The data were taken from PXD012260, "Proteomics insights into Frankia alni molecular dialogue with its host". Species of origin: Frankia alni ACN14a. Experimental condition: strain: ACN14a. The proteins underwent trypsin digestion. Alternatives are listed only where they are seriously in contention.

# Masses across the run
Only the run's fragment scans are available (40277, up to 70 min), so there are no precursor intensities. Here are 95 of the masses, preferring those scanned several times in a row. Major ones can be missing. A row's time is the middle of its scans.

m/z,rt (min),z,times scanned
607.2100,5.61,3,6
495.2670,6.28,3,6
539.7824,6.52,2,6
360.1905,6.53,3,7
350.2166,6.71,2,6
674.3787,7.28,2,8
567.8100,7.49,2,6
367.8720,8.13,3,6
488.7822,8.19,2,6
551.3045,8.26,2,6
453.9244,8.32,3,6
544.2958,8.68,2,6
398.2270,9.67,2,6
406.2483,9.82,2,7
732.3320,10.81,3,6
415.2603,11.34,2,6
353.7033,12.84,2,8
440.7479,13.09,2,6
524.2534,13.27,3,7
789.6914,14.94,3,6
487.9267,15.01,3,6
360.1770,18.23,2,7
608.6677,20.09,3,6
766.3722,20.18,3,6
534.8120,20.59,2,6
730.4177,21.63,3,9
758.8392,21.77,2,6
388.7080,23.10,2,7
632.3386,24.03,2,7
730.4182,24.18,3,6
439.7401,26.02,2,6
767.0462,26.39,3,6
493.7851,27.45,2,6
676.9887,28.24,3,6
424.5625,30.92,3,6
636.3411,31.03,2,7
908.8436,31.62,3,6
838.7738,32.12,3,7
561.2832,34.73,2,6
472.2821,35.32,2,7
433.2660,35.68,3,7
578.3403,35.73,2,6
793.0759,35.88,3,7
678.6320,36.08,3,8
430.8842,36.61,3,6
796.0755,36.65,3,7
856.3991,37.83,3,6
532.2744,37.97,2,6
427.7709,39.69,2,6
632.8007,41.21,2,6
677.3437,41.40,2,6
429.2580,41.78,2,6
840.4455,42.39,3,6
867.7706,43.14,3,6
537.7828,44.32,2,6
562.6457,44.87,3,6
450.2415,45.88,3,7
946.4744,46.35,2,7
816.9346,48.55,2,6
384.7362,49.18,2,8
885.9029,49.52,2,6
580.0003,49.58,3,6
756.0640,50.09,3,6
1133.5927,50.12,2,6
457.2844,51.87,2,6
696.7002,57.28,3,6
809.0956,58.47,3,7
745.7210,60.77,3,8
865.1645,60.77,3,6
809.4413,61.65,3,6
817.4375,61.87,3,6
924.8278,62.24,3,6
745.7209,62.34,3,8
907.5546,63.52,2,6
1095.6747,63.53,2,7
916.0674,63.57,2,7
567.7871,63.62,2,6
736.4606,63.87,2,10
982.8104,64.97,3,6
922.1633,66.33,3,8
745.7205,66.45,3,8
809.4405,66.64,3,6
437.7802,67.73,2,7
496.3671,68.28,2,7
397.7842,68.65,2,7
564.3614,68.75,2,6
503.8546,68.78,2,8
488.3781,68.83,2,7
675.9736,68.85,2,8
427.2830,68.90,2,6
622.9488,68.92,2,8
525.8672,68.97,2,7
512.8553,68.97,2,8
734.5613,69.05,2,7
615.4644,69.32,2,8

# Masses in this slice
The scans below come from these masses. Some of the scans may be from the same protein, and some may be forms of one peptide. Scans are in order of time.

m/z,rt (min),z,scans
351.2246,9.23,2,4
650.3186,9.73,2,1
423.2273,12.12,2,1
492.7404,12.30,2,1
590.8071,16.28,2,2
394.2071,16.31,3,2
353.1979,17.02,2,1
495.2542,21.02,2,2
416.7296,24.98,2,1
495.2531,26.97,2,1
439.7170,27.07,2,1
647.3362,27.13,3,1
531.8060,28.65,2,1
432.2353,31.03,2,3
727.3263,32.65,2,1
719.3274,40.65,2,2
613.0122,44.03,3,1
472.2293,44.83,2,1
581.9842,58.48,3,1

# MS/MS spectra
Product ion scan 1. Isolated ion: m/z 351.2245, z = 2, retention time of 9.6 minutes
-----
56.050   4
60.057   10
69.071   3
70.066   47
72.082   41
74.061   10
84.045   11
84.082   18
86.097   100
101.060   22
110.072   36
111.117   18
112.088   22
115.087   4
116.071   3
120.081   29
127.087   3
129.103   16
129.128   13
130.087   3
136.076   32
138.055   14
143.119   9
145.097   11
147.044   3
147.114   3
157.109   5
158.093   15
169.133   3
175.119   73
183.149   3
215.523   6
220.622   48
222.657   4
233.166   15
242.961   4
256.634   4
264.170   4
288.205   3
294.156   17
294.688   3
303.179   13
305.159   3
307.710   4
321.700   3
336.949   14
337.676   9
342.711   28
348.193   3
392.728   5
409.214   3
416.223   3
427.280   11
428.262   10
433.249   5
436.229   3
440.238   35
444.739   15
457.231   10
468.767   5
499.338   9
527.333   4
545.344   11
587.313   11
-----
Candidates, best first: unassigned

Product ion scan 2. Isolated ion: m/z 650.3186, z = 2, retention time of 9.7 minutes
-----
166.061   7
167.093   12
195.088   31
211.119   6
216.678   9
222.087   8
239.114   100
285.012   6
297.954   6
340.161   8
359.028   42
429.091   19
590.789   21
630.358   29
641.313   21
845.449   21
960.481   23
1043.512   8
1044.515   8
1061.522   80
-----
Candidates, best first:
- THTDSQPSVATR, 90%
From: Oxidoreductase Bacterial luciferase family protein (FRAAL3511, Q0RK06)
Peak annotations:
mz,ion
211.12,a2
239.11,b2
340.16,b3
590.79,y11-H2O^2+
630.36,y6
641.31,prec-H2O^2+
845.45,y8
960.48,y9
1043.51,y10-H2O
1044.52,y10-H2O isotope
1061.52,y10

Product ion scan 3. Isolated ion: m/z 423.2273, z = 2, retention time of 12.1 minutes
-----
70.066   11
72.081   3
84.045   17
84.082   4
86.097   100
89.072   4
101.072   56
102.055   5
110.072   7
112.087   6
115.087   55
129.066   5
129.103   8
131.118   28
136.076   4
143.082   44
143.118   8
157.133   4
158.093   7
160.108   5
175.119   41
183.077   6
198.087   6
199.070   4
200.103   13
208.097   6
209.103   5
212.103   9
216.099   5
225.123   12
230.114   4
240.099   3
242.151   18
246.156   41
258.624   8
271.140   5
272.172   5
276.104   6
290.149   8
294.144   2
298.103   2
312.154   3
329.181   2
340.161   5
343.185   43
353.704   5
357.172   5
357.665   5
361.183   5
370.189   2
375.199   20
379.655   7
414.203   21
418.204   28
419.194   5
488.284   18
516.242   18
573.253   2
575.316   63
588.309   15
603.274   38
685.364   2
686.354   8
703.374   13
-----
Candidates, best first:
- AAQSLEAR, 99%
From: Sugar-phosphate dehydrogenase (FRAAL4438, Q0RHE9)
Peak annotations:
mz,ion
84.05,imm E-H2O
86.10,imm L/I
101.07,imm Q
102.06,imm E
112.09,imm R-NH3
115.09,a2
143.08,b2
158.09,y1-NH3
175.12,y1
198.09,int(QS-H2O)
200.10,int(AQ)
216.10,int(QS)
246.16,y2
271.14,b3
329.18,int(QSL)
340.16,b4-H2O
343.19,y6-H2O^2+
375.20,y3
488.28,y4
575.32,y5
685.36,y6-H2O
686.35,y6-NH3
703.37,y6

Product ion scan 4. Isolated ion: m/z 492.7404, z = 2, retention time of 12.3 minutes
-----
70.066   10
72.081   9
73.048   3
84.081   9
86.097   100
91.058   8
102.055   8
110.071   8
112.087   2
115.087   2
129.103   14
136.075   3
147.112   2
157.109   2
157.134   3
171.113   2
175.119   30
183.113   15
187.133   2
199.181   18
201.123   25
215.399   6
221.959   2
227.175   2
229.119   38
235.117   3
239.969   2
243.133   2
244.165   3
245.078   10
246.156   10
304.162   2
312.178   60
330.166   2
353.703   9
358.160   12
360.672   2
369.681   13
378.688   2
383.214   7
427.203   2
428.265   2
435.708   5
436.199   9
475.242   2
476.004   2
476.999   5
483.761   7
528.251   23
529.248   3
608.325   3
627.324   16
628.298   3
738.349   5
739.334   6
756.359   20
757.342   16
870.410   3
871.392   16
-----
Candidates, best first:
- LDEVTDHR, 99%
From: Nudix hydrolase domain-containing protein (FRAAL4822, Q0RGC5)
Peak annotations:
mz,ion
72.08,imm V
86.10,imm L/I
102.06,imm E
110.07,imm H
112.09,imm R-NH3
157.11,y1-H2O
175.12,y1
201.12,a2
229.12,b2
245.08,int(DE)
312.18,y2
330.17,a3
358.16,b3
369.68,y6-H2O^2+
378.69,y6^2+
427.20,y3
436.20,y7^2+
528.25,y4
627.32,y5
738.35,y6-H2O
739.33,y6-NH3
756.36,y6
871.39,y7

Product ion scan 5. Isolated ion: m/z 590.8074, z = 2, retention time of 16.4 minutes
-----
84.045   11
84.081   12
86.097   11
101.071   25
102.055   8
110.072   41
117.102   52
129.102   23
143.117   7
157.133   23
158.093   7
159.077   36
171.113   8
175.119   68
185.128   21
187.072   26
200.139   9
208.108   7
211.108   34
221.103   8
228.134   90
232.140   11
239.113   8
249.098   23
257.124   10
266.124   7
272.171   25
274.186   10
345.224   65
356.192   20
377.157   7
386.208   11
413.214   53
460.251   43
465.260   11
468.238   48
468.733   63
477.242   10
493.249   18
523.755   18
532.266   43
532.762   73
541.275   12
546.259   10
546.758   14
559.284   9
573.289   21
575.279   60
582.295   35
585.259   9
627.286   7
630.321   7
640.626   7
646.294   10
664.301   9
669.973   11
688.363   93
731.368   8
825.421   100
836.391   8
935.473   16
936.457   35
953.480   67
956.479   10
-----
Candidates, best first:
- VQQHLDDAVR, 99%
From: Sugar-phosphate dehydrogenase (FRAAL4438, Q0RHE9)
Peak annotations:
mz,ion
84.05,imm Q-NH3
86.10,imm L/I
101.07,imm Q
110.07,imm H
143.12,int(AV-CO)
158.09,y1-NH3
159.08,int(DA-CO)
171.11,int(AV)
175.12,y1
187.07,int(DA)
200.14,a2
211.11,b2-NH3
228.13,b2
257.12,int(QQ)
266.12,int(QH)
274.19,y2
345.22,y3
356.19,b3
413.21,y7^2+
460.25,y4
465.26,a4
468.24,y8-H2O^2+
468.73,y8-NH3^2+
477.24,y8^2+
493.25,b4
532.27,y9-H2O^2+
532.76,y9-NH3^2+
541.28,y9^2+
575.28,y5
582.30,prec-NH3^2+
688.36,y6
825.42,y7
836.39,b7
935.47,y8-H2O
936.46,y8-NH3
953.48,y8

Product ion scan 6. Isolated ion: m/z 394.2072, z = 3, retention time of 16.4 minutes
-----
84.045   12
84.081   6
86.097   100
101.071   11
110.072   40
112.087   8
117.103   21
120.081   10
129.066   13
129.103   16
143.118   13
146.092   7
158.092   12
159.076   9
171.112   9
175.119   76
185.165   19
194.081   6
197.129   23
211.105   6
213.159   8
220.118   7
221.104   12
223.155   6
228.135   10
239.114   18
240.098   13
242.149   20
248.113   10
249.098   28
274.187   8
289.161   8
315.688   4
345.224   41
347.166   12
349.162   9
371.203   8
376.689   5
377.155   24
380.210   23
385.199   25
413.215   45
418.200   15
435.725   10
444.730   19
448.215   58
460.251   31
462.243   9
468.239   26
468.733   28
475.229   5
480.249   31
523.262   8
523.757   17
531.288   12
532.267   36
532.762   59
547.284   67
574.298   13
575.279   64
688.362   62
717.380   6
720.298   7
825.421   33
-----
The same neutral mass as scan 5, in a different charge state and at about the same time. The peaks in common include that scan's y1, y2, y3, y4, y5, y6, y7 and y7^2+.
Candidates, best first:
- VQQHLDDAVR, 99%
From: Sugar-phosphate dehydrogenase (FRAAL4438, Q0RHE9)
Peak annotations:
mz,ion
84.05,imm Q-NH3
86.10,imm L/I
101.07,imm Q
110.07,imm H
112.09,imm R-NH3
143.12,int(AV-CO)
158.09,y1-NH3
171.11,int(AV)
175.12,y1
211.11,b2-NH3
228.14,b2
274.19,y2
345.22,y3
413.22,y7^2+
460.25,y4
468.24,y8-H2O^2+
468.73,y8-NH3^2+
532.27,y9-H2O^2+
532.76,y9-NH3^2+
575.28,y5
688.36,y6
825.42,y7

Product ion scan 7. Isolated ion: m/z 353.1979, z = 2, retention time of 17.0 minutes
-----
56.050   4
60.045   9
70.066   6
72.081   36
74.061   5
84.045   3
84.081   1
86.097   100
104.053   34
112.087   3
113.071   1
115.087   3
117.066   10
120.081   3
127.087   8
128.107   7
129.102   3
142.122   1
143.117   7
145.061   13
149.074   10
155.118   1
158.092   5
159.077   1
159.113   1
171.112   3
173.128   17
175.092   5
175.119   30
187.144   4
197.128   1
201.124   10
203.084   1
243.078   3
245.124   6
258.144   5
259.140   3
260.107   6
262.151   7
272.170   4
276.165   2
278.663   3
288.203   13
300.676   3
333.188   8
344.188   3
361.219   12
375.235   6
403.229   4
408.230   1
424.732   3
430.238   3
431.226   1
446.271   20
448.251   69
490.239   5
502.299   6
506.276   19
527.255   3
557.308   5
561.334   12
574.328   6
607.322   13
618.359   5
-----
Candidates, best first:
- SGLSVSR, 99%
From: Sugar-phosphate dehydrogenase (FRAAL4438, Q0RHE9)
Peak annotations:
mz,ion
60.05,a1
72.08,imm V
86.10,imm L/I
112.09,imm R-NH3
117.07,a2
143.12,int(GL-CO)
145.06,b2
158.09,y1-NH3
171.11,int(GL)
173.13,int(LS-CO)
175.12,y1
201.12,int(LS)
245.12,y2-NH3
258.14,b3
262.15,y2
300.68,y6-H2O^2+
361.22,y3
430.24,y4-H2O
431.23,y4-NH3
448.25,y4
561.33,y5
618.36,y6

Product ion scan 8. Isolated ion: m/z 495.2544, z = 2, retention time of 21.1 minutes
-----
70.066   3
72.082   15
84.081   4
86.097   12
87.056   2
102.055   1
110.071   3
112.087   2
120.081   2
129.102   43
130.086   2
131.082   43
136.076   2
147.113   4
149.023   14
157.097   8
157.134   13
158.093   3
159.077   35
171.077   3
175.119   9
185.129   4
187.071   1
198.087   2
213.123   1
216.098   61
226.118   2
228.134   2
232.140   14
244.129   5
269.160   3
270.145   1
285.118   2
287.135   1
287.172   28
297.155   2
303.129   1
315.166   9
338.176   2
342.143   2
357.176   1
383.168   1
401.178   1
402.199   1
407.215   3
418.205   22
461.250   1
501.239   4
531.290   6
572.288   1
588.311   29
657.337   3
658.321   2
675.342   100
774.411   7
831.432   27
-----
Candidates, best first:
- SAGVSGLGEGR, 99%
From: Sugar-phosphate dehydrogenase (FRAAL4438, Q0RHE9)
Peak annotations:
mz,ion
72.08,imm V
86.10,imm L/I
102.06,imm E
112.09,imm R-NH3
129.10,int(GV-CO)
131.08,a2
157.10,int(GV)
158.09,y1-NH3
159.08,b2
175.12,y1
187.07,int(GE)
198.09,b3-H2O
216.10,b3
226.12,int(GVS-H2O)
228.13,int(AGV)
232.14,y2
244.13,int(GVS)
287.17,a4
297.16,b4-H2O
315.17,b4
338.18,y7^2+
357.18,int(GLGE)
401.18,y4-NH3
402.20,b5
407.22,y9-H2O^2+
418.21,y4
531.29,y5
588.31,y6
657.34,y7-H2O
658.32,y7-NH3
675.34,y7
774.41,y8
831.43,y9

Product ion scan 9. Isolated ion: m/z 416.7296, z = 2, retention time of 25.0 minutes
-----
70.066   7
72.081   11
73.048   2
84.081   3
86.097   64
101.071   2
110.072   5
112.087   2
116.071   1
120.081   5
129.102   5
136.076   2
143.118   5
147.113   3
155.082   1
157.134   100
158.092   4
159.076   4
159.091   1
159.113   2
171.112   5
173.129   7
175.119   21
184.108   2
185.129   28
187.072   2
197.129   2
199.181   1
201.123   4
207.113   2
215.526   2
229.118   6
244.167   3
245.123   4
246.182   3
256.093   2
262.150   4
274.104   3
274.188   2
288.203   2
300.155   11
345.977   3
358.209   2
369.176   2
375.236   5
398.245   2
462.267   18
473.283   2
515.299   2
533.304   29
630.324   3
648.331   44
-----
Candidates, best first:
- ALDASLSR, 99%
From: Sugar-phosphate dehydrogenase (FRAAL4438, Q0RHE9)
Peak annotations:
mz,ion
86.10,imm L/I
112.09,imm R-NH3
157.13,a2
158.09,y1-NH3
159.08,int(AS)
173.13,int(SL-CO)
175.12,y1
185.13,b2
187.07,int(DA)
201.12,int(SL)
229.12,int(LD)
245.12,y2-NH3
256.09,int(DAS-H2O)
262.15,y2
274.10,int(DAS)
300.16,b3
358.21,y3-NH3
375.24,y3
462.27,y4
515.30,y5-H2O
533.30,y5
630.32,y6-H2O
648.33,y6

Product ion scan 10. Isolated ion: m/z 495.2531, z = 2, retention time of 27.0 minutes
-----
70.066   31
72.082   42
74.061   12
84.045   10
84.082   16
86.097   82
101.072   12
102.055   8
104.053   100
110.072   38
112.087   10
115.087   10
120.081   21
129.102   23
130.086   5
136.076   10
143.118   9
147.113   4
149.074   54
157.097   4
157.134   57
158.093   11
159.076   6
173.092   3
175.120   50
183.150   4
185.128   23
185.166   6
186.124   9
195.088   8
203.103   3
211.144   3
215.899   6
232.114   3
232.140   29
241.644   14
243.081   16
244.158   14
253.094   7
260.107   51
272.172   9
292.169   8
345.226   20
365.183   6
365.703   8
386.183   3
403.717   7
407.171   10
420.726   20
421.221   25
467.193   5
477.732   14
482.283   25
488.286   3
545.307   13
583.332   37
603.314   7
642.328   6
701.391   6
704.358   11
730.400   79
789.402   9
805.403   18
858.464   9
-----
Candidates, best first:
- MQFTHLGR, 99%
From: Sugar-phosphate dehydrogenase (FRAAL4438, Q0RHE9)
Peak annotations:
mz,ion
74.06,imm T
84.05,imm Q-NH3
86.10,imm L/I
101.07,imm Q
104.05,imm M
110.07,imm H
112.09,imm R-NH3
120.08,imm F
158.09,y1-NH3
175.12,y1
232.11,a2
232.14,y2
241.64,y4^2+
243.08,b2-NH3
260.11,b2
292.17,y5^2+
345.23,y3
365.70,y6^2+
386.18,int(FTH)
407.17,b3
420.73,y7-H2O^2+
421.22,y7-NH3^2+
482.28,y4
583.33,y5
730.40,y6
858.46,y7

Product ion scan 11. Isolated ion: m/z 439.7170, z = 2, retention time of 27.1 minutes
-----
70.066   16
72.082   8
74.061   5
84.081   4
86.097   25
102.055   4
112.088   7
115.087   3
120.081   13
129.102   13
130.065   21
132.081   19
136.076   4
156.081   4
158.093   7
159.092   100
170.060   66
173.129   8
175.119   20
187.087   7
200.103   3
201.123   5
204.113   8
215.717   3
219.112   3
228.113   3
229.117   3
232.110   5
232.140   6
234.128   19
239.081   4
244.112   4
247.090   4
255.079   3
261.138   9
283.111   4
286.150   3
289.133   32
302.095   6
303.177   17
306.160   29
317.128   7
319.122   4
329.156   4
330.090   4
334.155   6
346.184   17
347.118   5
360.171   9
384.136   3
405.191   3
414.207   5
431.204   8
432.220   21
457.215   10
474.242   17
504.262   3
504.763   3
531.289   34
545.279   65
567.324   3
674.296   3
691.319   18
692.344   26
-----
Candidates, best first:
- WFAQGGGR, 99%
From: Sugar-phosphate dehydrogenase (FRAAL4438, Q0RHE9)
Peak annotations:
mz,ion
112.09,imm R-NH3
120.08,imm F
158.09,y1-NH3
159.09,imm W
175.12,y1
200.10,int(AQ)
219.11,int(FA)
232.14,y2
306.16,a2
329.16,y4-NH3
334.16,b2
346.18,y4
405.19,b3
431.20,prec-NH3^2+
457.22,y5-NH3
474.24,y5
545.28,y6
692.34,y7
Probable co-eluting peptide: WC[+57.0215]VEAGR (2+, m/z 439.20): y3 303.18, b2 347.12, y4 432.22, y5 531.29, y6 691.32

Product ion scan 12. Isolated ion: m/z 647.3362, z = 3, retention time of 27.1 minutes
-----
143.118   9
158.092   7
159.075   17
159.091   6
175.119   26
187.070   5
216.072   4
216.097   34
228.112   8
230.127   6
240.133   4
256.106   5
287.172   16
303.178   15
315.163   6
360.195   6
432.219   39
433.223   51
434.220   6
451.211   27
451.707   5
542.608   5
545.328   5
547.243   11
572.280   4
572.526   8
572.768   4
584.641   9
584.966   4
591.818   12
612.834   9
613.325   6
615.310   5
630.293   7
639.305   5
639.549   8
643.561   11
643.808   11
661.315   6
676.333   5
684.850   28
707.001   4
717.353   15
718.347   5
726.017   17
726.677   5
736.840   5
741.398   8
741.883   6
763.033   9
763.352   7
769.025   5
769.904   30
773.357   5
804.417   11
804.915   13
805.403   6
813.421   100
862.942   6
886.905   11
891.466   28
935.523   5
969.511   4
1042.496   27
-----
Relative to scan 8, the neutral mass is about 950.49 Da heavier. Shared peaks include that scan's b2, b3, b4 and y1. Moved by the same mass, divided by the ion's charge: scan 8's y7^2+ to 813.42 (y16^2+ here).
Candidates, best first:
- SAGVSGLGEGRGHTESIIGR, 90%
From: Sugar-phosphate dehydrogenase (FRAAL4438, Q0RHE9)
Peak annotations:
mz,ion
158.09,y1-NH3
159.08,b2
175.12,y1
187.07,int(GE)
216.10,b3
287.17,a4
315.16,b4
591.82,y11^2+
676.33,y13-NH3^2+
684.85,y13^2+
741.40,y14^2+
769.90,y15^2+
804.42,y16-H2O^2+
804.92,y16-NH3^2+
813.42,y16^2+
891.47,y18^2+
969.51,y9

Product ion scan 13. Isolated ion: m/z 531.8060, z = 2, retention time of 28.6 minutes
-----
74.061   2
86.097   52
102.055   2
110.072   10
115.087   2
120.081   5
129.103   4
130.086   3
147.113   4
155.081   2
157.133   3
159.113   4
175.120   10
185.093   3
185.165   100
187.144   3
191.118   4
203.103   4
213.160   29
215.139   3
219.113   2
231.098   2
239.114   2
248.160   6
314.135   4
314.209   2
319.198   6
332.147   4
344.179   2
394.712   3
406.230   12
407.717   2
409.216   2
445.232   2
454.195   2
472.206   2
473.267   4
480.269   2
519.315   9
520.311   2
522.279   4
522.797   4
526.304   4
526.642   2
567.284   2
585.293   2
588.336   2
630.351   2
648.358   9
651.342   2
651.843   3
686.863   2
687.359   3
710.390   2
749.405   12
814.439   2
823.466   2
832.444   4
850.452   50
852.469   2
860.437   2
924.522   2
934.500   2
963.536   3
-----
Candidates, best first:
- VITTELSATK, 99%
From: O-methyltransferase (FRAAL5598, Q0RE80)
Peak annotations:
mz,ion
74.06,imm T
86.10,imm L/I
102.06,imm E
129.10,y1-H2O
130.09,y1-NH3
147.11,y1
185.09,int(TT-H2O)
185.17,a2
187.14,int(IT-CO)
203.10,int(TT)
213.16,b2
215.14,int(IT)
231.10,int(TE)
248.16,y2
314.14,int(TTE-H2O)
314.21,b3
319.20,y3
332.15,int(TTE)
406.23,y4
445.23,int(ITTE)
473.27,y9-H2O^2+
519.32,y5
522.80,prec-H2O^2+
630.35,y6-H2O
648.36,y6
749.41,y7
832.44,y8-H2O
850.45,y8
963.54,y9

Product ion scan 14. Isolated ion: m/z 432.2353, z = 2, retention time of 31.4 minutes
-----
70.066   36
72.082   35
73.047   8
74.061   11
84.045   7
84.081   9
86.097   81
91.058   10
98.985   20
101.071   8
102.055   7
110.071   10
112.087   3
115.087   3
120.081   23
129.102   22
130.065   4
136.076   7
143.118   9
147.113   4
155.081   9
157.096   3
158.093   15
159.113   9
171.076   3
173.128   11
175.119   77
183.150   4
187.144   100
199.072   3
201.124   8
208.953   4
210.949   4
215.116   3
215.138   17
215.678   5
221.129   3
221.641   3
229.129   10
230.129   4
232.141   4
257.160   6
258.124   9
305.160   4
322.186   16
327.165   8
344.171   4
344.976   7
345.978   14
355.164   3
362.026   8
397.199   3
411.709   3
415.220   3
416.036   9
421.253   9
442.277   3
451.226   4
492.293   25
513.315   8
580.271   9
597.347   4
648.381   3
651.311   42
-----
Candidates, best first: no confident match

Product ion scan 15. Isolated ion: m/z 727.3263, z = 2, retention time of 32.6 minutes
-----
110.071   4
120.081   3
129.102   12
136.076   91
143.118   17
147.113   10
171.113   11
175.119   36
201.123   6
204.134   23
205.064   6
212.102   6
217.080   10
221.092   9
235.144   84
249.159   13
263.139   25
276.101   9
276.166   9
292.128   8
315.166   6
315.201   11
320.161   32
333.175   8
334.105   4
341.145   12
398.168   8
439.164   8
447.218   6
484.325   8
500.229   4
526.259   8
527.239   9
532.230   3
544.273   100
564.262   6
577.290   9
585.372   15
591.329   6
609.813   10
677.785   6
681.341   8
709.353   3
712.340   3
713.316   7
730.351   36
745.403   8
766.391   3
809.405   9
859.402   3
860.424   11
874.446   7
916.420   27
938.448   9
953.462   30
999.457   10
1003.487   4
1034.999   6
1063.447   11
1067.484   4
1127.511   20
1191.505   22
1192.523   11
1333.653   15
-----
Candidates, best first:
- VYGAM[+15.9949]GEWPNEGK, 99%
From: Sugar-phosphate dehydrogenase (FRAAL4438, Q0RHE9)
Peak annotations:
mz,ion
129.10,y1-H2O
136.08,imm Y
147.11,y1
204.13,y2
205.06,int(M[+15.9949]G)
212.10,int(PN)
221.09,int(YG)
235.14,a2
263.14,b2
276.10,int(GAM[+15.9949])
292.13,int(YGA)
315.17,y3-H2O
320.16,b3
333.18,y3
334.11,int(M[+15.9949]GE)
341.15,int(PNE)
398.17,int(PNEG)
439.16,int(YGAM[+15.9949])
447.22,y4
500.23,y9-CH4SO^2+
526.26,y5-H2O
527.24,y5-NH3
532.23,y9^2+
544.27,y5
677.79,y12^2+
712.34,y6-H2O
713.32,y6-NH3
730.35,y6
859.40,y7
916.42,y8
999.46,y9-CH4SO
1063.45,y9
1127.51,y11-CH4SO
1191.51,y11

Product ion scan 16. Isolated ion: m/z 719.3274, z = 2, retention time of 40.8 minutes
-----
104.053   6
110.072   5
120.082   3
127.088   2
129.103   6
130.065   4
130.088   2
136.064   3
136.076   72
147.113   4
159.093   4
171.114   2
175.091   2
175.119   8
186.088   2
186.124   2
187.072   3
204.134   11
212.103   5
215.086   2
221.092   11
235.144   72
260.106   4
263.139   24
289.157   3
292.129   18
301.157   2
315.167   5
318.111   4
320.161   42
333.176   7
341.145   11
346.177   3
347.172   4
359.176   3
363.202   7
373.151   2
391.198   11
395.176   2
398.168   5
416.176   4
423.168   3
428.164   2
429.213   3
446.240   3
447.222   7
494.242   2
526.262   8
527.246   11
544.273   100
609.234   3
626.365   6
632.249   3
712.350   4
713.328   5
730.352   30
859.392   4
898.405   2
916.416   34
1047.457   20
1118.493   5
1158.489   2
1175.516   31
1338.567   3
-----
Relative to scan 15, the neutral mass is about 16.00 Da lighter. Recurring here: that scan's y1, y2, y3, y4, y5, y6, y7 and y8. Moved by the same mass: scan 15's y9 to 1047.46, y11 to 1175.52.
Candidates, best first:
- VYGAMGEWPNEGK, 99%
From: Sugar-phosphate dehydrogenase (FRAAL4438, Q0RHE9)
Peak annotations:
mz,ion
104.05,imm M
129.10,y1-H2O
130.09,y1-NH3
136.08,imm Y
147.11,y1
159.09,imm W
186.12,y2-H2O
187.07,int(GE)
204.13,y2
212.10,int(PN)
221.09,int(YG)
235.14,a2
260.11,int(GAM)
263.14,b2
292.13,int(YGA)
315.17,y3-H2O
318.11,int(MGE)
320.16,b3
333.18,y3
341.15,int(PNE)
363.20,a4
373.15,int(GEW)
391.20,b4
398.17,int(PNEG)
423.17,int(YGAM)
429.21,y4-H2O
447.22,y4
526.26,y5-H2O
527.25,y5-NH3
544.27,y5
713.33,y6-NH3
730.35,y6
859.39,y7
898.41,y8-H2O
916.42,y8
1047.46,y9
1118.49,y10
1158.49,y11-NH3
1175.52,y11
1338.57,y12

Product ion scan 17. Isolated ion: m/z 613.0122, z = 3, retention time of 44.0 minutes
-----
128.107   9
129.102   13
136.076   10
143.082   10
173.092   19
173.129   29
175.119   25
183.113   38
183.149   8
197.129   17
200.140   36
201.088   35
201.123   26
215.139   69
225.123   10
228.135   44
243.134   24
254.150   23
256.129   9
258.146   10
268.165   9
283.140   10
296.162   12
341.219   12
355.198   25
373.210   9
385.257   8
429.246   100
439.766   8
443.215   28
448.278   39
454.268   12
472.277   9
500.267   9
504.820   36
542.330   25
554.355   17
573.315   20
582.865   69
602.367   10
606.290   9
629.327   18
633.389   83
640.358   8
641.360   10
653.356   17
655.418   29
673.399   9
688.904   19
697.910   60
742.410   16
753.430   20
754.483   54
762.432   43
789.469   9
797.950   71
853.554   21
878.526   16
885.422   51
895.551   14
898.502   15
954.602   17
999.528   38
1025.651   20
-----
Candidates, best first:
- ELAEETGVLPSAVRPLR, 99%
From: Nudix hydrolase domain-containing protein (FRAAL4822, Q0RGC5)
Peak annotations:
mz,ion
173.09,int(AE-CO)
175.12,y1
201.09,int(AE)
215.14,a2
225.12,b2-H2O
243.13,b2
256.13,int(PSA)
258.15,int(TGV)
296.16,b3-H2O
355.20,int(PSAV)
385.26,y3
439.77,y8-NH3^2+
443.22,b4
448.28,y8^2+
504.82,y9^2+
554.36,y10^2+
582.87,y11^2+
633.39,y12^2+
688.90,y13-H2O^2+
697.91,y13^2+
753.43,y14-H2O^2+
762.43,y14^2+
797.95,y15^2+
878.53,y8-NH3
895.55,y8
Probable co-eluting peptide: VTATVVLLPGQK (2+, m/z 613.38): b2 201.12, b4 373.21, y4 429.25, b5 472.28, y5 542.33, y6 655.42, y7 754.48, y8 853.55, y9 954.60

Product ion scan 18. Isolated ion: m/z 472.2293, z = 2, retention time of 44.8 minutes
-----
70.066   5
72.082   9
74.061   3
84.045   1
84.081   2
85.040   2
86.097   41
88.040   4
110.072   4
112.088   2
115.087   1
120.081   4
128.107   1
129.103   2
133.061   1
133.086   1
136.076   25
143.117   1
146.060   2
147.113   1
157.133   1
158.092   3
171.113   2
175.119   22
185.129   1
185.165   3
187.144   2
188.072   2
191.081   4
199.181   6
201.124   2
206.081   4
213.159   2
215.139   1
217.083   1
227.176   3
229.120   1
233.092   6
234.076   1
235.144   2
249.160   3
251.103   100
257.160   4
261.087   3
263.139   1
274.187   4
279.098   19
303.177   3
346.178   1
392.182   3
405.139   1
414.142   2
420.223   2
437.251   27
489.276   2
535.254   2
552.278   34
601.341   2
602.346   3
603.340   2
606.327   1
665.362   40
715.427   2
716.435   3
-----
Candidates, best first:
- DYLDYVR, 99%
From: O-methyltransferase (FRAAL5598, Q0RE80)
Peak annotations:
mz,ion
72.08,imm V
86.10,imm L/I
88.04,a1
112.09,imm R-NH3
136.08,imm Y
158.09,y1-NH3
175.12,y1
201.12,int(LD-CO)
229.12,int(LD)
235.14,int(YV-CO)
251.10,a2
257.16,y2-NH3
261.09,b2-H2O
263.14,int(YV)
274.19,y2
279.10,b2
392.18,b3
420.22,y3-NH3
437.25,y3
535.25,y4-NH3
552.28,y4
665.36,y5

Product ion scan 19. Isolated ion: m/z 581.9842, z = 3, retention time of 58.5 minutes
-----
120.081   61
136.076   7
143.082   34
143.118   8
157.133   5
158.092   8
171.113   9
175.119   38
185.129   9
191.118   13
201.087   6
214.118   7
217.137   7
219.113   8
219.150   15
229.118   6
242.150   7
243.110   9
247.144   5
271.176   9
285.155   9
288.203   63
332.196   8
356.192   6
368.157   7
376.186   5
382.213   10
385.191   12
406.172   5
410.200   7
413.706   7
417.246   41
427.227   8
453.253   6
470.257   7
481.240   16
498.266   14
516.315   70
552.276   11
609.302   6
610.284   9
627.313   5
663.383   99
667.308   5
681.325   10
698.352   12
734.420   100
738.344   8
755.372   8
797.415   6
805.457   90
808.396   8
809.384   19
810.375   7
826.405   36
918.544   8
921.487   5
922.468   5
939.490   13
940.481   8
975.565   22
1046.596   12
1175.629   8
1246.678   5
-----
Candidates, best first:
- AAAGNLAEAGLAAFVEIR, 99%
From: O-methyltransferase (FRAAL5598, Q0RE80)
Peak annotations:
mz,ion
120.08,imm F
143.08,b2
143.12,int(GL-CO)
157.13,int(LA-CO)
158.09,y1-NH3
171.11,int(GL)
175.12,y1
185.13,int(LA)
191.12,int(AF-CO)
201.09,int(AE)
214.12,b3
219.11,int(AF)
219.15,int(FV-CO)
229.12,int(VE)
242.15,int(AGL)
243.11,int(AGN)
247.14,int(FV)
271.18,y2-NH3
285.16,int(GNL)
288.20,y2
332.20,y5^2+
356.19,int(AGNL)
368.16,b5-NH3
376.19,int(FVE)
417.25,y3
481.24,b6-NH3
498.27,b6
516.32,y4
552.28,b7-NH3
663.38,y5
681.33,b8-NH3
698.35,b8
734.42,y6
805.46,y7
808.40,b10-H2O
809.38,b10-NH3
826.41,b10
918.54,y8
921.49,b11-H2O
922.47,b11-NH3
939.49,b11
975.57,y9
1046.60,y10
1246.68,y12

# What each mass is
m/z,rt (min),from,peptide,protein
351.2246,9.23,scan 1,unassigned,-
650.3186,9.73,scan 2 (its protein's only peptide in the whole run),THTDSQPSVATR,Oxidoreductase Bacterial luciferase family protein (Q0RK06) (rests on one peptide)
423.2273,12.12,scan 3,AAQSLEAR,Sugar-phosphate dehydrogenase (Q0RHE9)
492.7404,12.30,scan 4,LDEVTDHR,Nudix hydrolase domain-containing protein (Q0RGC5)
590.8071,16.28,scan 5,VQQHLDDAVR,Sugar-phosphate dehydrogenase (Q0RHE9)
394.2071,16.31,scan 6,VQQHLDDAVR,Sugar-phosphate dehydrogenase (Q0RHE9)
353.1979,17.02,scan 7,SGLSVSR,Sugar-phosphate dehydrogenase (Q0RHE9)
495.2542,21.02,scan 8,SAGVSGLGEGR,Sugar-phosphate dehydrogenase (Q0RHE9)
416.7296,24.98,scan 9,ALDASLSR,Sugar-phosphate dehydrogenase (Q0RHE9)
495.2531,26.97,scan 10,MQFTHLGR,Sugar-phosphate dehydrogenase (Q0RHE9)
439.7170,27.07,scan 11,WFAQGGGR,Sugar-phosphate dehydrogenase (Q0RHE9)
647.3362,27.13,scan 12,SAGVSGLGEGRGHTESIIGR,Sugar-phosphate dehydrogenase (Q0RHE9)
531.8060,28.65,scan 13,VITTELSATK,O-methyltransferase (Q0RE80)
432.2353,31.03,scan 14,unassigned,-
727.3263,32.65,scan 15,VYGAM[+15.9949]GEWPNEGK,Sugar-phosphate dehydrogenase (Q0RHE9)
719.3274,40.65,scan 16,VYGAMGEWPNEGK,Sugar-phosphate dehydrogenase (Q0RHE9)
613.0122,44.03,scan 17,ELAEETGVLPSAVRPLR,Nudix hydrolase domain-containing protein (Q0RGC5)
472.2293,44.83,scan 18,DYLDYVR,O-methyltransferase (Q0RE80)
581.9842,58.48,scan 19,AAAGNLAEAGLAAFVEIR,O-methyltransferase (Q0RE80)

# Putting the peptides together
- Scans 3, 5, 6, 7, 8, 9, 10, 11, 12, 15 and 16: 9 peptides of Sugar-phosphate dehydrogenase (FRAAL4438, Q0RHE9). These scans cover residues 1-15, 57-84, 94-106, 115-122, 244-251 and 292-301 of its 331 residues.
- Scans 4 and 17: 2 peptides of Nudix hydrolase domain-containing protein (FRAAL4822, Q0RGC5). These scans cover residues 97-113 and 159-166 of its 187 residues.
- Scans 13, 18 and 19: 3 peptides of O-methyltransferase (FRAAL5598, Q0RE80). These scans cover residues 106-115, 118-135 and 193-199 of its 222 residues.